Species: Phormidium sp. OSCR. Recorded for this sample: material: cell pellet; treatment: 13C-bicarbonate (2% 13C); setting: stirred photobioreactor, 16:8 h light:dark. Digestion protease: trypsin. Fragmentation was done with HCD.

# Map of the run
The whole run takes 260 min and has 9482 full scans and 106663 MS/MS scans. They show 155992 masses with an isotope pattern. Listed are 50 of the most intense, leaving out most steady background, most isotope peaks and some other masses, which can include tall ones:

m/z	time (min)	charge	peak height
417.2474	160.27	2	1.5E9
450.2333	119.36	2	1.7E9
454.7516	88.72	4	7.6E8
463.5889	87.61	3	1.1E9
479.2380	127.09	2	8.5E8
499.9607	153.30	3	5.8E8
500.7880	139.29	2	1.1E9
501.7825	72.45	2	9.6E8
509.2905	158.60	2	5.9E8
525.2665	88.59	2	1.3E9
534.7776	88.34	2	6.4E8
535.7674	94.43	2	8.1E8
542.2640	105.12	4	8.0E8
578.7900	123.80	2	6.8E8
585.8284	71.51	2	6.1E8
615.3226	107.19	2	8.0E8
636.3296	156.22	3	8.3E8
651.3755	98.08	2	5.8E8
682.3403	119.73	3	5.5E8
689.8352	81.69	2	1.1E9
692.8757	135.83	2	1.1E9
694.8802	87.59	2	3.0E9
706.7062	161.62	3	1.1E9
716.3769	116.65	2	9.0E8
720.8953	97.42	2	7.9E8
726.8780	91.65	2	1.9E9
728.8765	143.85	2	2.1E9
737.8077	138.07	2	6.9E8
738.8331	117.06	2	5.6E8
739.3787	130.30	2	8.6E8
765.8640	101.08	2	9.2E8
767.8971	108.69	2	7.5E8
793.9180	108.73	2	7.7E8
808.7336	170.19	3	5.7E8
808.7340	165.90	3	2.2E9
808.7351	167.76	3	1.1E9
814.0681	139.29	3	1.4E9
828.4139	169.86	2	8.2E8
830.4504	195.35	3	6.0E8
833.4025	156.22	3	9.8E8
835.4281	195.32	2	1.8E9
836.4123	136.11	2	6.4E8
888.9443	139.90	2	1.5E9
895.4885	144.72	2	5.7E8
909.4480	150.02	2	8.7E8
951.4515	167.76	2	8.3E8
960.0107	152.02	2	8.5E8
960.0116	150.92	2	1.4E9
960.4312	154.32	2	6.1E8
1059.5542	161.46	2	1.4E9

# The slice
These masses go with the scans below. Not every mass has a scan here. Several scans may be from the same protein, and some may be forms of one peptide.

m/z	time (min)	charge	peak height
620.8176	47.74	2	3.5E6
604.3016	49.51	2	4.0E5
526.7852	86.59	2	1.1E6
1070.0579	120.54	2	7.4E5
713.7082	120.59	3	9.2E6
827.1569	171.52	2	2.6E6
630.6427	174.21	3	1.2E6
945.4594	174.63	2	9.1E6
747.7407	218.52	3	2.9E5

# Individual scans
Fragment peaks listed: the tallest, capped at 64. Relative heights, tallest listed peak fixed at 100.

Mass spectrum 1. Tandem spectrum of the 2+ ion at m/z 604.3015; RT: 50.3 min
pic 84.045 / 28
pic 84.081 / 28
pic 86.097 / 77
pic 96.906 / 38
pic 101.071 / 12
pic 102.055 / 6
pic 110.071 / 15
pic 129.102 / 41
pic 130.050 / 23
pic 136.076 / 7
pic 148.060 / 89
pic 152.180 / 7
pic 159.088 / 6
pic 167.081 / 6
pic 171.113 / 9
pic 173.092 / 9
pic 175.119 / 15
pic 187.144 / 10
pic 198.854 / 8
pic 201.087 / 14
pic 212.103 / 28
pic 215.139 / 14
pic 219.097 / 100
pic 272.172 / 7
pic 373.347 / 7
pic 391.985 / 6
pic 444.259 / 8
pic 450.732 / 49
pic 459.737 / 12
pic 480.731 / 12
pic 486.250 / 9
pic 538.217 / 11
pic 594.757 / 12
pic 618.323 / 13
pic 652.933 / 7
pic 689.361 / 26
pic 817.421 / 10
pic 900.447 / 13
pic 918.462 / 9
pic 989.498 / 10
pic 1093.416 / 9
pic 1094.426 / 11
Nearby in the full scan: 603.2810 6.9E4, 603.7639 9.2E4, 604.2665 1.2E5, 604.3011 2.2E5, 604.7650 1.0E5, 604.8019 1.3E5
Rank 1: KGTPYAAQTAAE (99%)
Fragment annotation: 84.045 -> E-H2O immonium | 84.081 -> K-NH3 immonium | 101.071 -> Q immonium | 102.055 -> E immonium | 130.050 -> y1-H2O | 136.076 -> Y immonium | 148.060 -> y1 | 173.092 -> int. TA | 201.087 -> y2-H2O | 219.097 -> y2 | 450.732 -> b9-H2O^2 | 459.737 -> b9^2 | 486.250 -> b10-H2O^2 | 618.323 -> b6 | 689.361 -> b7 | 817.421 -> b8 | 900.447 -> b9-H2O | 918.462 -> b9 | 989.498 -> b10

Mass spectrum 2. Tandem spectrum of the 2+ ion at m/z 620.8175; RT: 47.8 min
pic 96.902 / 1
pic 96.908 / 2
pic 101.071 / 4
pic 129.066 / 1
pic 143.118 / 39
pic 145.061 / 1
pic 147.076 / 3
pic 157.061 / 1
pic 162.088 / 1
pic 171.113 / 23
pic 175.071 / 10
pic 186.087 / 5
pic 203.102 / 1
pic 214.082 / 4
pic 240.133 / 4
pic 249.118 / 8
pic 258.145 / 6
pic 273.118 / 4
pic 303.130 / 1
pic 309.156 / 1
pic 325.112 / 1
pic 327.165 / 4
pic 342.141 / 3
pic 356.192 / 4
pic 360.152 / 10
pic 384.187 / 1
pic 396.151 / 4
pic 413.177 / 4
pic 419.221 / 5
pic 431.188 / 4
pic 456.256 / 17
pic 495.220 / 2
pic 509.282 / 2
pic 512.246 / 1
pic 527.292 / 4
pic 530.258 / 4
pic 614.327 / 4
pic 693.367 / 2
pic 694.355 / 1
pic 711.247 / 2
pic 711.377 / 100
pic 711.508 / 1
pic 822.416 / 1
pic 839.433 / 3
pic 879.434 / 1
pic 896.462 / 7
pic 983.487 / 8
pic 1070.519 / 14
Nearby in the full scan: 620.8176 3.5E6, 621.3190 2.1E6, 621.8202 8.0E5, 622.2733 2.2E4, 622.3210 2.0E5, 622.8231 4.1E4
Rank 1: AVSSGQPSAPRPS (99%)
Fragment annotation: 101.071 -> Q immonium | 143.118 -> a2 | 145.061 -> int. SG | 147.076 -> int. SS-CO | 157.061 -> int. SS-H2O | 171.113 -> b2 | 175.071 -> int. SS | 186.087 -> int. GQ | 203.102 -> y2 | 240.133 -> b3-H2O | 258.145 -> b3 | 273.118 -> int. SGQ | 327.165 -> b4-H2O | 356.192 -> y7^2 | 360.152 -> int. SSGQ | 384.187 -> b5-H2O | 456.256 -> y4 | 509.282 -> y5-H2O | 512.246 -> b6-H2O | 527.292 -> y5 | 530.258 -> b6 | 614.327 -> y6 | 693.367 -> y7-H2O | 694.355 -> y7-NH3 | 711.377 -> y7 | 822.416 -> y8-NH3 | 839.433 -> y8 | 879.434 -> y9-NH3 | 896.462 -> y9 | 983.487 -> y10 | 1070.519 -> y11

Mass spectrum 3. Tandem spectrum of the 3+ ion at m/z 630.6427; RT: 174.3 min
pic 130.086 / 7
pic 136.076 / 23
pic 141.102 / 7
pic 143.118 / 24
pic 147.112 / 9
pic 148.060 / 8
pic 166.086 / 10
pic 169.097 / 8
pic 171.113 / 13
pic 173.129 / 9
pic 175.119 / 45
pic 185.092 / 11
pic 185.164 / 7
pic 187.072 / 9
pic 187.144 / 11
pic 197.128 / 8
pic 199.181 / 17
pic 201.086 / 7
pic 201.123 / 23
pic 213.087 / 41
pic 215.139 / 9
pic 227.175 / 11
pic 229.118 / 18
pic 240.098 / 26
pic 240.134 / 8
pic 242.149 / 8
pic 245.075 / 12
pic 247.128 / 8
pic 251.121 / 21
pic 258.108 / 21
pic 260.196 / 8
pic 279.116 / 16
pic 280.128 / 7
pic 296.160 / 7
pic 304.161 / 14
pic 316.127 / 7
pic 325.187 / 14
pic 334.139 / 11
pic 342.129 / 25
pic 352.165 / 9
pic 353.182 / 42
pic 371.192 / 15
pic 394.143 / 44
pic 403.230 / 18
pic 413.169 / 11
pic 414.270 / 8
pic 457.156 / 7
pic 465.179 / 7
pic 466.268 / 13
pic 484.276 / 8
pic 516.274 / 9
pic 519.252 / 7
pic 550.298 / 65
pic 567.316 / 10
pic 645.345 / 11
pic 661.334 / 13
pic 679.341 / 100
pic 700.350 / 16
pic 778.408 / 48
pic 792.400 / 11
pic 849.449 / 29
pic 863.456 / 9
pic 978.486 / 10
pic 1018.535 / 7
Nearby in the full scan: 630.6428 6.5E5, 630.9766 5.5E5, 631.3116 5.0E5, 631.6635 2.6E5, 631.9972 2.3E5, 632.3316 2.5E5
Rank 1: EQLLTDPDEAVEFVER (99%)
Fragment annotation: 143.118 -> int. AV-CO | 171.113 -> int. AV | 175.119 -> y1 | 185.092 -> int. DP-CO | 187.144 -> int. LT-CO | 197.128 -> int. LT-H2O | 199.181 -> int. LL-CO | 201.086 -> int. EA | 201.123 -> int. VE-CO | 213.087 -> int. DP | 215.139 -> int. LT | 227.175 -> int. LL | 229.118 -> int. VE | 240.098 -> b2-H2O | 242.149 -> int. QL | 245.075 -> int. DE | 258.108 -> b2 | 304.161 -> y2 | 342.129 -> int. PDE | 353.182 -> b3-H2O | 371.192 -> b3 | 403.230 -> y3 | 413.169 -> int. PDEA | 457.156 -> int. DPDE | 466.268 -> b4-H2O | 484.276 -> b4 | 550.298 -> y4 | 567.316 -> b5-H2O | 661.334 -> y5-H2O | 679.341 -> y5 | 700.350 -> b6 | 778.408 -> y6 | 849.449 -> y7 | 978.486 -> y8

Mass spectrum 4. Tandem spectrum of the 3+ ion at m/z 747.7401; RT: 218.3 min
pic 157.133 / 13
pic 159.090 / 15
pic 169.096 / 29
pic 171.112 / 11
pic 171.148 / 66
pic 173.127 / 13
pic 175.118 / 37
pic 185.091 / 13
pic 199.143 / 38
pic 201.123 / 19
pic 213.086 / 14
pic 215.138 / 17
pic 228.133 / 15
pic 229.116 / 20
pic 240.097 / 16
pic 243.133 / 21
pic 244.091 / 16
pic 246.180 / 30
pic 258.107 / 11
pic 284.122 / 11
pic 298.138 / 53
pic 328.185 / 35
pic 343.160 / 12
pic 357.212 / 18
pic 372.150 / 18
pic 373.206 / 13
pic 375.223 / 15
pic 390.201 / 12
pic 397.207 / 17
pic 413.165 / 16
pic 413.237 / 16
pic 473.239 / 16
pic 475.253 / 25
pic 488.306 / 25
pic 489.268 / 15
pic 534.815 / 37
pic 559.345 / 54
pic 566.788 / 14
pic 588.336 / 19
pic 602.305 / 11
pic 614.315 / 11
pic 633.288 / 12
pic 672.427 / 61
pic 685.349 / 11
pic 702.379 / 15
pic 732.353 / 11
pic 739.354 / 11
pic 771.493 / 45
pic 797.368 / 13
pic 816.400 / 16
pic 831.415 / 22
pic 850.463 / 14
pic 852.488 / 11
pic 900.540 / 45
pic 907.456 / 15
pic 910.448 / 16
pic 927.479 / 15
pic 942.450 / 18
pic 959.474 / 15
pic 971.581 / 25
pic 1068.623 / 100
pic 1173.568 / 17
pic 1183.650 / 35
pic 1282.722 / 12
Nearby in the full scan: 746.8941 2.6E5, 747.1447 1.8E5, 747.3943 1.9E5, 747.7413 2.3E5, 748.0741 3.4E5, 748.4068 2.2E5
Rank 1: VVEFLNEQVDPAEVLALEVK (99%)
Fragment annotation: 169.096 -> int. PA | 171.148 -> a2 | 185.091 -> int. DP-CO | 199.143 -> b2 | 201.123 -> int. VE-CO | 213.086 -> int. DP | 215.138 -> int. LE-CO | 228.133 -> int. LN | 229.116 -> int. VE | 240.097 -> int. EQ-H2O | 243.133 -> int. LE | 244.091 -> int. NE | 246.180 -> y2 | 258.107 -> int. EQ | 284.122 -> int. DPA | 298.138 -> int. PAE | 328.185 -> b3 | 343.160 -> int. QVD | 357.212 -> y3-H2O | 372.150 -> int. NEQ | 375.223 -> y3 | 390.201 -> int. EFL | 397.207 -> int. PAEV | 413.165 -> int. DPAE | 413.237 -> int. AEVL | 475.253 -> b4 | 488.306 -> y4 | 489.268 -> int. VEFL | 534.815 -> y10^2 | 559.345 -> y5 | 588.336 -> b5 | 672.427 -> y6 | 685.349 -> b6-NH3 | 702.379 -> b6 | 771.493 -> y7 | 831.415 -> b7 | 900.540 -> y8 | 942.450 -> b8-NH3 | 959.474 -> b8 | 971.581 -> y9 | 1068.623 -> y10 | 1173.568 -> b10 | 1183.650 -> y11 | 1282.722 -> y12

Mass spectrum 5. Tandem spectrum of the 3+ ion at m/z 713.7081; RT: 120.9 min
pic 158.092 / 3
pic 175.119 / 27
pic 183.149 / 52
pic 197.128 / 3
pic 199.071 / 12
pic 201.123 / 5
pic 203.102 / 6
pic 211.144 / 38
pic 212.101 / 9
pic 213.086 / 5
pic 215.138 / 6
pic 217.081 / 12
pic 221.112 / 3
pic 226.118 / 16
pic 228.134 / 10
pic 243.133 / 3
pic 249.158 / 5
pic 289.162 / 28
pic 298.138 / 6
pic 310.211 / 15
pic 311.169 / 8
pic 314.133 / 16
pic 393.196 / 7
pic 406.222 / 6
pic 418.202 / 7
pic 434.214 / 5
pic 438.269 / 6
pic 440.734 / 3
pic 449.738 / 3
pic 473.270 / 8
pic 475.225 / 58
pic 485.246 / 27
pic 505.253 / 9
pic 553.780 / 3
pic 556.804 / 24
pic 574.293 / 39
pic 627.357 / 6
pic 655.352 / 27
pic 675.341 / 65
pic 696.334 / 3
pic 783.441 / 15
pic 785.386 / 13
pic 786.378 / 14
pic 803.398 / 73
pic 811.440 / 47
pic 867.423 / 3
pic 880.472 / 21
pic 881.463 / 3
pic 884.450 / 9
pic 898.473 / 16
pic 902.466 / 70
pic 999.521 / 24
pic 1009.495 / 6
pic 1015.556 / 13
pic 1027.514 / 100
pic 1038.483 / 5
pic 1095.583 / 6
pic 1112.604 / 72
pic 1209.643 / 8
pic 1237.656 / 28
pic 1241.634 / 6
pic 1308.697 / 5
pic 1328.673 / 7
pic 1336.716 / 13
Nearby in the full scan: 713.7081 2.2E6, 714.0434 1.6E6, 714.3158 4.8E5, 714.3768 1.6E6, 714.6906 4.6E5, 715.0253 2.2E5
Rank 1: NRVDGLGVSEPLVQTVGENR (99%)
Fragment annotation: 158.092 -> y1-NH3 | 175.119 -> y1 | 183.149 -> int. PL-CO | 199.071 -> int. SE-H2O | 201.123 -> int. TV | 211.144 -> int. PL | 217.081 -> int. SE | 228.134 -> int. VQ | 289.162 -> y2 | 310.211 -> int. PLV | 314.133 -> int. SEP | 393.196 -> y7-H2O^2 | 406.222 -> b8^2 | 418.202 -> y3 | 438.269 -> int. PLVQ | 440.734 -> b9-H2O^2 | 449.738 -> b9^2 | 475.225 -> y4 | 485.246 -> b4 | 505.253 -> b10-H2O^2 | 553.780 -> b11-H2O^2 | 556.804 -> y10^2 | 574.293 -> y5 | 627.357 -> a6 | 655.352 -> b6 | 675.341 -> y6 | 783.441 -> a8 | 785.386 -> y7-H2O | 786.378 -> y7-NH3 | 803.398 -> y7 | 811.440 -> b8 | 884.450 -> y8-H2O | 898.473 -> b9 | 902.466 -> y8 | 999.521 -> a10 | 1009.495 -> b10-H2O | 1015.556 -> y9 | 1027.514 -> b10 | 1095.583 -> y10-NH3 | 1112.604 -> y10 | 1237.656 -> b12 | 1241.634 -> y11 | 1328.673 -> y12 | 1336.716 -> b13

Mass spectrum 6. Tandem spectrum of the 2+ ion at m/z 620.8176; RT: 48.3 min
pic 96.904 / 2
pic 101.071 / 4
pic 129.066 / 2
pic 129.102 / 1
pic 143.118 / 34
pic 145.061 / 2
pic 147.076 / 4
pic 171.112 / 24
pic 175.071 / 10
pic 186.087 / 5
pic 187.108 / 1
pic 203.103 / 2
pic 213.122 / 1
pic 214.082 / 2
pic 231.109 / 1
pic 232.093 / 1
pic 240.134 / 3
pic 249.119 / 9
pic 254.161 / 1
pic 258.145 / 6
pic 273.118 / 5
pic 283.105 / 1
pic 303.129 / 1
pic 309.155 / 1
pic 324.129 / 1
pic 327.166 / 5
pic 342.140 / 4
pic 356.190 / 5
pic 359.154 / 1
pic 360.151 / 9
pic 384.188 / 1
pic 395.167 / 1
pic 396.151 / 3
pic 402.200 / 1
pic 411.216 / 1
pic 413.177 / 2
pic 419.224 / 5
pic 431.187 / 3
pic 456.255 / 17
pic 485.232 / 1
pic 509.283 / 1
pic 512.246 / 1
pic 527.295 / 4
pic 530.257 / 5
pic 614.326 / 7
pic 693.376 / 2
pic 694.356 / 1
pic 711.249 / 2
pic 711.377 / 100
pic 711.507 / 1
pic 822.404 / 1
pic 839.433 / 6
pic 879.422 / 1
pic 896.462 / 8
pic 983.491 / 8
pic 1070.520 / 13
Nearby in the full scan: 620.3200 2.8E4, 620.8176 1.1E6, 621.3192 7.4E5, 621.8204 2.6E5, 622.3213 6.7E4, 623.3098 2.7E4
Same precursor as scan 2. Recurring here: that scan's y5, y6, y7, y7^2, y8, y9, y10 and y11.
Rank 1: AVSSGQPSAPRPS (99%)
Fragment annotation: 101.071 -> Q immonium | 143.118 -> a2 | 145.061 -> int. SG | 147.076 -> int. SS-CO | 171.112 -> b2 | 175.071 -> int. SS | 186.087 -> int. GQ | 187.108 -> int. VS | 203.103 -> y2 | 214.082 -> int. SSG-H2O | 232.093 -> int. SSG | 240.134 -> b3-H2O | 254.161 -> int. PR | 258.145 -> b3 | 273.118 -> int. SGQ | 327.166 -> b4-H2O | 356.190 -> y7^2 | 360.151 -> int. SSGQ | 384.188 -> b5-H2O | 402.200 -> b5 | 411.216 -> y8-H2O^2 | 456.255 -> y4 | 509.283 -> y5-H2O | 512.246 -> b6-H2O | 527.295 -> y5 | 530.257 -> b6 | 614.326 -> y6 | 693.376 -> y7-H2O | 694.356 -> y7-NH3 | 711.377 -> y7 | 822.404 -> y8-NH3 | 839.433 -> y8 | 879.422 -> y9-NH3 | 896.462 -> y9 | 983.491 -> y10 | 1070.520 -> y11

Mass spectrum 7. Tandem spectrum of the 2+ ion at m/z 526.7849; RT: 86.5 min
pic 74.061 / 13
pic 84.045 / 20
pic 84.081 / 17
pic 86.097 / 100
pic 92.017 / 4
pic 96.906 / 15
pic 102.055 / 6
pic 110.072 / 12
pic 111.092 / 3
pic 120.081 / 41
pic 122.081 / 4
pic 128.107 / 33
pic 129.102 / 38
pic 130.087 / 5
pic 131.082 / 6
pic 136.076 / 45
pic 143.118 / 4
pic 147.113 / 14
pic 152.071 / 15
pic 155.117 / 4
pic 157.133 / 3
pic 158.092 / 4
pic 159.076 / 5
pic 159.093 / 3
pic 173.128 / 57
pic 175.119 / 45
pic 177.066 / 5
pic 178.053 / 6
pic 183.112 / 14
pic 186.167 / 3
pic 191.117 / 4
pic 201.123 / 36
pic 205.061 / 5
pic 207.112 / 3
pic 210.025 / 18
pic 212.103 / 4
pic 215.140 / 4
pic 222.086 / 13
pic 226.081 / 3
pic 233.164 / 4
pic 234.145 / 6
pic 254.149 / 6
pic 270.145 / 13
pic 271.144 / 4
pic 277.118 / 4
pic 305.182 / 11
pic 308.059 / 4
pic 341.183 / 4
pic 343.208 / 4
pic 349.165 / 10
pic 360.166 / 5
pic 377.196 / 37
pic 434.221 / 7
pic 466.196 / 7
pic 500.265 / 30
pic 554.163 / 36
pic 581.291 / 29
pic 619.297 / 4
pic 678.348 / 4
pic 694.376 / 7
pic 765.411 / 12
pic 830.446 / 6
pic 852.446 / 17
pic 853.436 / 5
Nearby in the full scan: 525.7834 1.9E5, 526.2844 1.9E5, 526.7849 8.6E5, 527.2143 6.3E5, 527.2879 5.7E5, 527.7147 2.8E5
Rank 1: VTSAIFEASK (99%)
Fragment annotation: 74.061 -> T immonium | 84.045 -> E-H2O immonium | 84.081 -> K-NH3 immonium | 86.097 -> L/I immonium | 102.055 -> E immonium | 120.081 -> F immonium | 129.102 -> y1-H2O | 130.087 -> y1-NH3 | 131.082 -> int. SA-CO | 147.113 -> y1 | 159.076 -> int. SA | 173.128 -> a2 | 183.112 -> b2-H2O | 201.123 -> b2 | 234.145 -> y2 | 270.145 -> b3-H2O | 277.118 -> int. FE | 305.182 -> y3 | 341.183 -> b4-H2O | 434.221 -> y4 | 581.291 -> y5 | 694.376 -> y6 | 765.411 -> y7 | 852.446 -> y8

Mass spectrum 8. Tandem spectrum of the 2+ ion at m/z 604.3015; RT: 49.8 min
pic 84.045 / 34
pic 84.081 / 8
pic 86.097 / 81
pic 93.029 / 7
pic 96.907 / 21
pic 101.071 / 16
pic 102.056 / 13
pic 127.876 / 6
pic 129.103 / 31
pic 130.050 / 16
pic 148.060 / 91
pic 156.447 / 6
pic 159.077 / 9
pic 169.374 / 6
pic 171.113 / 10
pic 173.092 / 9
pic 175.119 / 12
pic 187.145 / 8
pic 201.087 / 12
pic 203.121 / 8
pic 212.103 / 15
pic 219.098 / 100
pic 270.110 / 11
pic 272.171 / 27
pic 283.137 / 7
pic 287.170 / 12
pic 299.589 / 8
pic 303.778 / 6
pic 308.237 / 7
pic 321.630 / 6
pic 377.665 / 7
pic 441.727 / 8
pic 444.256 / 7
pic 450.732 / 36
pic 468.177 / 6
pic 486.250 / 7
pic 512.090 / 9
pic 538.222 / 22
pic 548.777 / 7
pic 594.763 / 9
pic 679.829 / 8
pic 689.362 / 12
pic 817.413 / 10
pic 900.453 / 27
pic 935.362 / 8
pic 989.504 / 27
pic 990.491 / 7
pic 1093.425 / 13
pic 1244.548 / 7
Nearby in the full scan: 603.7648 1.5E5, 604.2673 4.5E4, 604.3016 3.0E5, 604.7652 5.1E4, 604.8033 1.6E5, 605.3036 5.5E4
The same precursor as scan 1. The peaks in common include scan 1's b7, b8, b10, y1 and y2.
Rank 1: KGTPYAAQTAAE (90%)
Fragment annotation: 84.045 -> E-H2O immonium | 84.081 -> K-NH3 immonium | 101.071 -> Q immonium | 102.056 -> E immonium | 130.050 -> y1-H2O | 148.060 -> y1 | 159.077 -> int. GT | 173.092 -> int. TA | 201.087 -> y2-H2O | 219.098 -> y2 | 287.170 -> b3 | 450.732 -> b9-H2O^2 | 486.250 -> b10-H2O^2 | 689.362 -> b7 | 817.413 -> b8 | 900.453 -> b9-H2O | 989.504 -> b10

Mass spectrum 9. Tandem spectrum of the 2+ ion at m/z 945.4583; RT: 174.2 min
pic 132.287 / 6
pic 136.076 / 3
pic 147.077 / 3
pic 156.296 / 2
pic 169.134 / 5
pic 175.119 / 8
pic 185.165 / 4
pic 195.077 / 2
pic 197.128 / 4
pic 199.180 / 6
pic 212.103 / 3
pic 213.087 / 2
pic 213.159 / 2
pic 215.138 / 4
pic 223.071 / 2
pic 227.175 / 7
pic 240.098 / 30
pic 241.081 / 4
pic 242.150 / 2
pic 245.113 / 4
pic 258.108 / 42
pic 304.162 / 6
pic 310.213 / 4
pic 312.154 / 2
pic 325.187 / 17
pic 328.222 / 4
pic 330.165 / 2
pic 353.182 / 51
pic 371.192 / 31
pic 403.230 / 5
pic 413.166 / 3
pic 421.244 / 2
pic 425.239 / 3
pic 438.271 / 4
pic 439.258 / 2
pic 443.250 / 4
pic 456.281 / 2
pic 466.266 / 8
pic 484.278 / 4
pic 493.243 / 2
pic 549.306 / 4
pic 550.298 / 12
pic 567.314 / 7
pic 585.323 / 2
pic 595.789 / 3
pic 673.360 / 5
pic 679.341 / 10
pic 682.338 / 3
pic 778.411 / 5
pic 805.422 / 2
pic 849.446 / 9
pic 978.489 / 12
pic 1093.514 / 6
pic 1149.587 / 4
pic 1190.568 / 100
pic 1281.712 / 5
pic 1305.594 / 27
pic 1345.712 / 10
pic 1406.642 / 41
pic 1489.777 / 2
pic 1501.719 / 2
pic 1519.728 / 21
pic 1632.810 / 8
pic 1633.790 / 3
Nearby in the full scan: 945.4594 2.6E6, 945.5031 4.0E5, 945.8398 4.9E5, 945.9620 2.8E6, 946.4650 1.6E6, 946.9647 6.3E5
Same neutral mass as scan 3, in a different charge state and at about the same time. Shared peaks include scan 3's y1, y2, y3, y4, y5, y6, y7 and y8.
Rank 1: EQLLTDPDEAVEFVER (99%)
Fragment annotation: 175.119 -> y1 | 197.128 -> int. LT-H2O | 199.180 -> int. LL-CO | 213.087 -> int. DP | 215.138 -> int. LT | 227.175 -> int. LL | 240.098 -> b2-H2O | 241.081 -> b2-NH3 | 242.150 -> int. QL | 258.108 -> b2 | 304.162 -> y2 | 310.213 -> int. LLT-H2O | 312.154 -> int. LTD-H2O | 328.222 -> int. LLT | 330.165 -> int. LTD | 353.182 -> b3-H2O | 371.192 -> b3 | 403.230 -> y3 | 413.166 -> int. PDEA | 443.250 -> int. LLTD | 456.281 -> a4 | 466.266 -> b4-H2O | 484.278 -> b4 | 550.298 -> y4 | 567.314 -> b5-H2O | 585.323 -> b5 | 595.789 -> y10^2 | 679.341 -> y5 | 682.338 -> b6-H2O | 778.411 -> y6 | 849.446 -> y7 | 978.489 -> y8 | 1093.514 -> y9 | 1190.568 -> y10 | 1305.594 -> y11 | 1406.642 -> y12 | 1501.719 -> y13-H2O | 1519.728 -> y13 | 1632.810 -> y14

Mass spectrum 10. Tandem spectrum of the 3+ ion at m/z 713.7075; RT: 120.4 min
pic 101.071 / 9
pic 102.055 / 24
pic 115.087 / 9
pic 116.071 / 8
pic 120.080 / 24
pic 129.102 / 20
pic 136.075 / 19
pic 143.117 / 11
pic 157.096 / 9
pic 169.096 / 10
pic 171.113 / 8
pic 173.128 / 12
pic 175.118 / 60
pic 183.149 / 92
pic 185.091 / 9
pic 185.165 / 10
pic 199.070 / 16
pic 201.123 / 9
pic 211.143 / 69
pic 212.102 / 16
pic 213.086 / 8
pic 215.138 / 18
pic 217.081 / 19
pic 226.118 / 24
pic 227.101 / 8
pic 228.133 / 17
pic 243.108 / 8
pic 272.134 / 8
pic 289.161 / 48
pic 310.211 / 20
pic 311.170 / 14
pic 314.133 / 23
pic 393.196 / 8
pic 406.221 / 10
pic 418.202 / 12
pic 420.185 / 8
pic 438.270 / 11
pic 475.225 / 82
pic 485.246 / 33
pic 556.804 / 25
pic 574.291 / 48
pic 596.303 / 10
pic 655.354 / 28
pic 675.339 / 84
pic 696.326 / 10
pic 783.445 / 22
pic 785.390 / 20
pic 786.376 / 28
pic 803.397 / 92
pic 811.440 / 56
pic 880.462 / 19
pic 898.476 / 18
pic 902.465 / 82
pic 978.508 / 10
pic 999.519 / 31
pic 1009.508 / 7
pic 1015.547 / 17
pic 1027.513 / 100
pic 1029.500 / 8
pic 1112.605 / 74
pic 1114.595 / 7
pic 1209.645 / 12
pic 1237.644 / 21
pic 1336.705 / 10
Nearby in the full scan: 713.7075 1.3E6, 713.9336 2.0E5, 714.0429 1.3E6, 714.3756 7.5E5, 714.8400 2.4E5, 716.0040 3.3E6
Same precursor as scan 5. The peaks in common include that scan's y4, y5, y6, y7, y8, y9, y10 and y10^2.
Rank 1: NRVDGLGVSEPLVQTVGENR (99%)
Fragment annotation: 101.071 -> Q immonium | 102.055 -> E immonium | 129.102 -> int. GV-CO | 143.117 -> int. GL-CO | 157.096 -> int. GV | 171.113 -> int. GL | 173.128 -> int. TV-CO | 175.118 -> y1 | 183.149 -> int. PL-CO | 199.070 -> int. SE-H2O | 201.123 -> int. TV | 211.143 -> int. PL | 217.081 -> int. SE | 227.101 -> int. EP | 228.133 -> int. VQ | 272.134 -> y2-NH3 | 289.161 -> y2 | 310.211 -> int. PLV | 314.133 -> int. SEP | 393.196 -> y7-H2O^2 | 406.221 -> b8^2 | 418.202 -> y3 | 438.270 -> int. PLVQ | 475.225 -> y4 | 485.246 -> b4 | 556.804 -> y10^2 | 574.291 -> y5 | 655.354 -> b6 | 675.339 -> y6 | 783.445 -> a8 | 785.390 -> y7-H2O | 786.376 -> y7-NH3 | 803.397 -> y7 | 811.440 -> b8 | 880.462 -> b9-H2O | 898.476 -> b9 | 902.465 -> y8 | 999.519 -> a10 | 1009.508 -> b10-H2O | 1015.547 -> y9 | 1027.513 -> b10 | 1112.605 -> y10 | 1237.644 -> b12 | 1336.705 -> b13

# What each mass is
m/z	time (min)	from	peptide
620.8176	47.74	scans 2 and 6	AVSSGQPSAPRPS
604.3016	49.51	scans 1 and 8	KGTPYAAQTAAE
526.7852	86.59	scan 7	VTSAIFEASK
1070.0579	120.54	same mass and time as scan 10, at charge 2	NRVDGLGVSEPLVQTVGENR
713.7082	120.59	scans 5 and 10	NRVDGLGVSEPLVQTVGENR
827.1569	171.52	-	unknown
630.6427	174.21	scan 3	EQLLTDPDEAVEFVER
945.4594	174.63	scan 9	EQLLTDPDEAVEFVER
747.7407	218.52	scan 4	VVEFLNEQVDPAEVLALEVK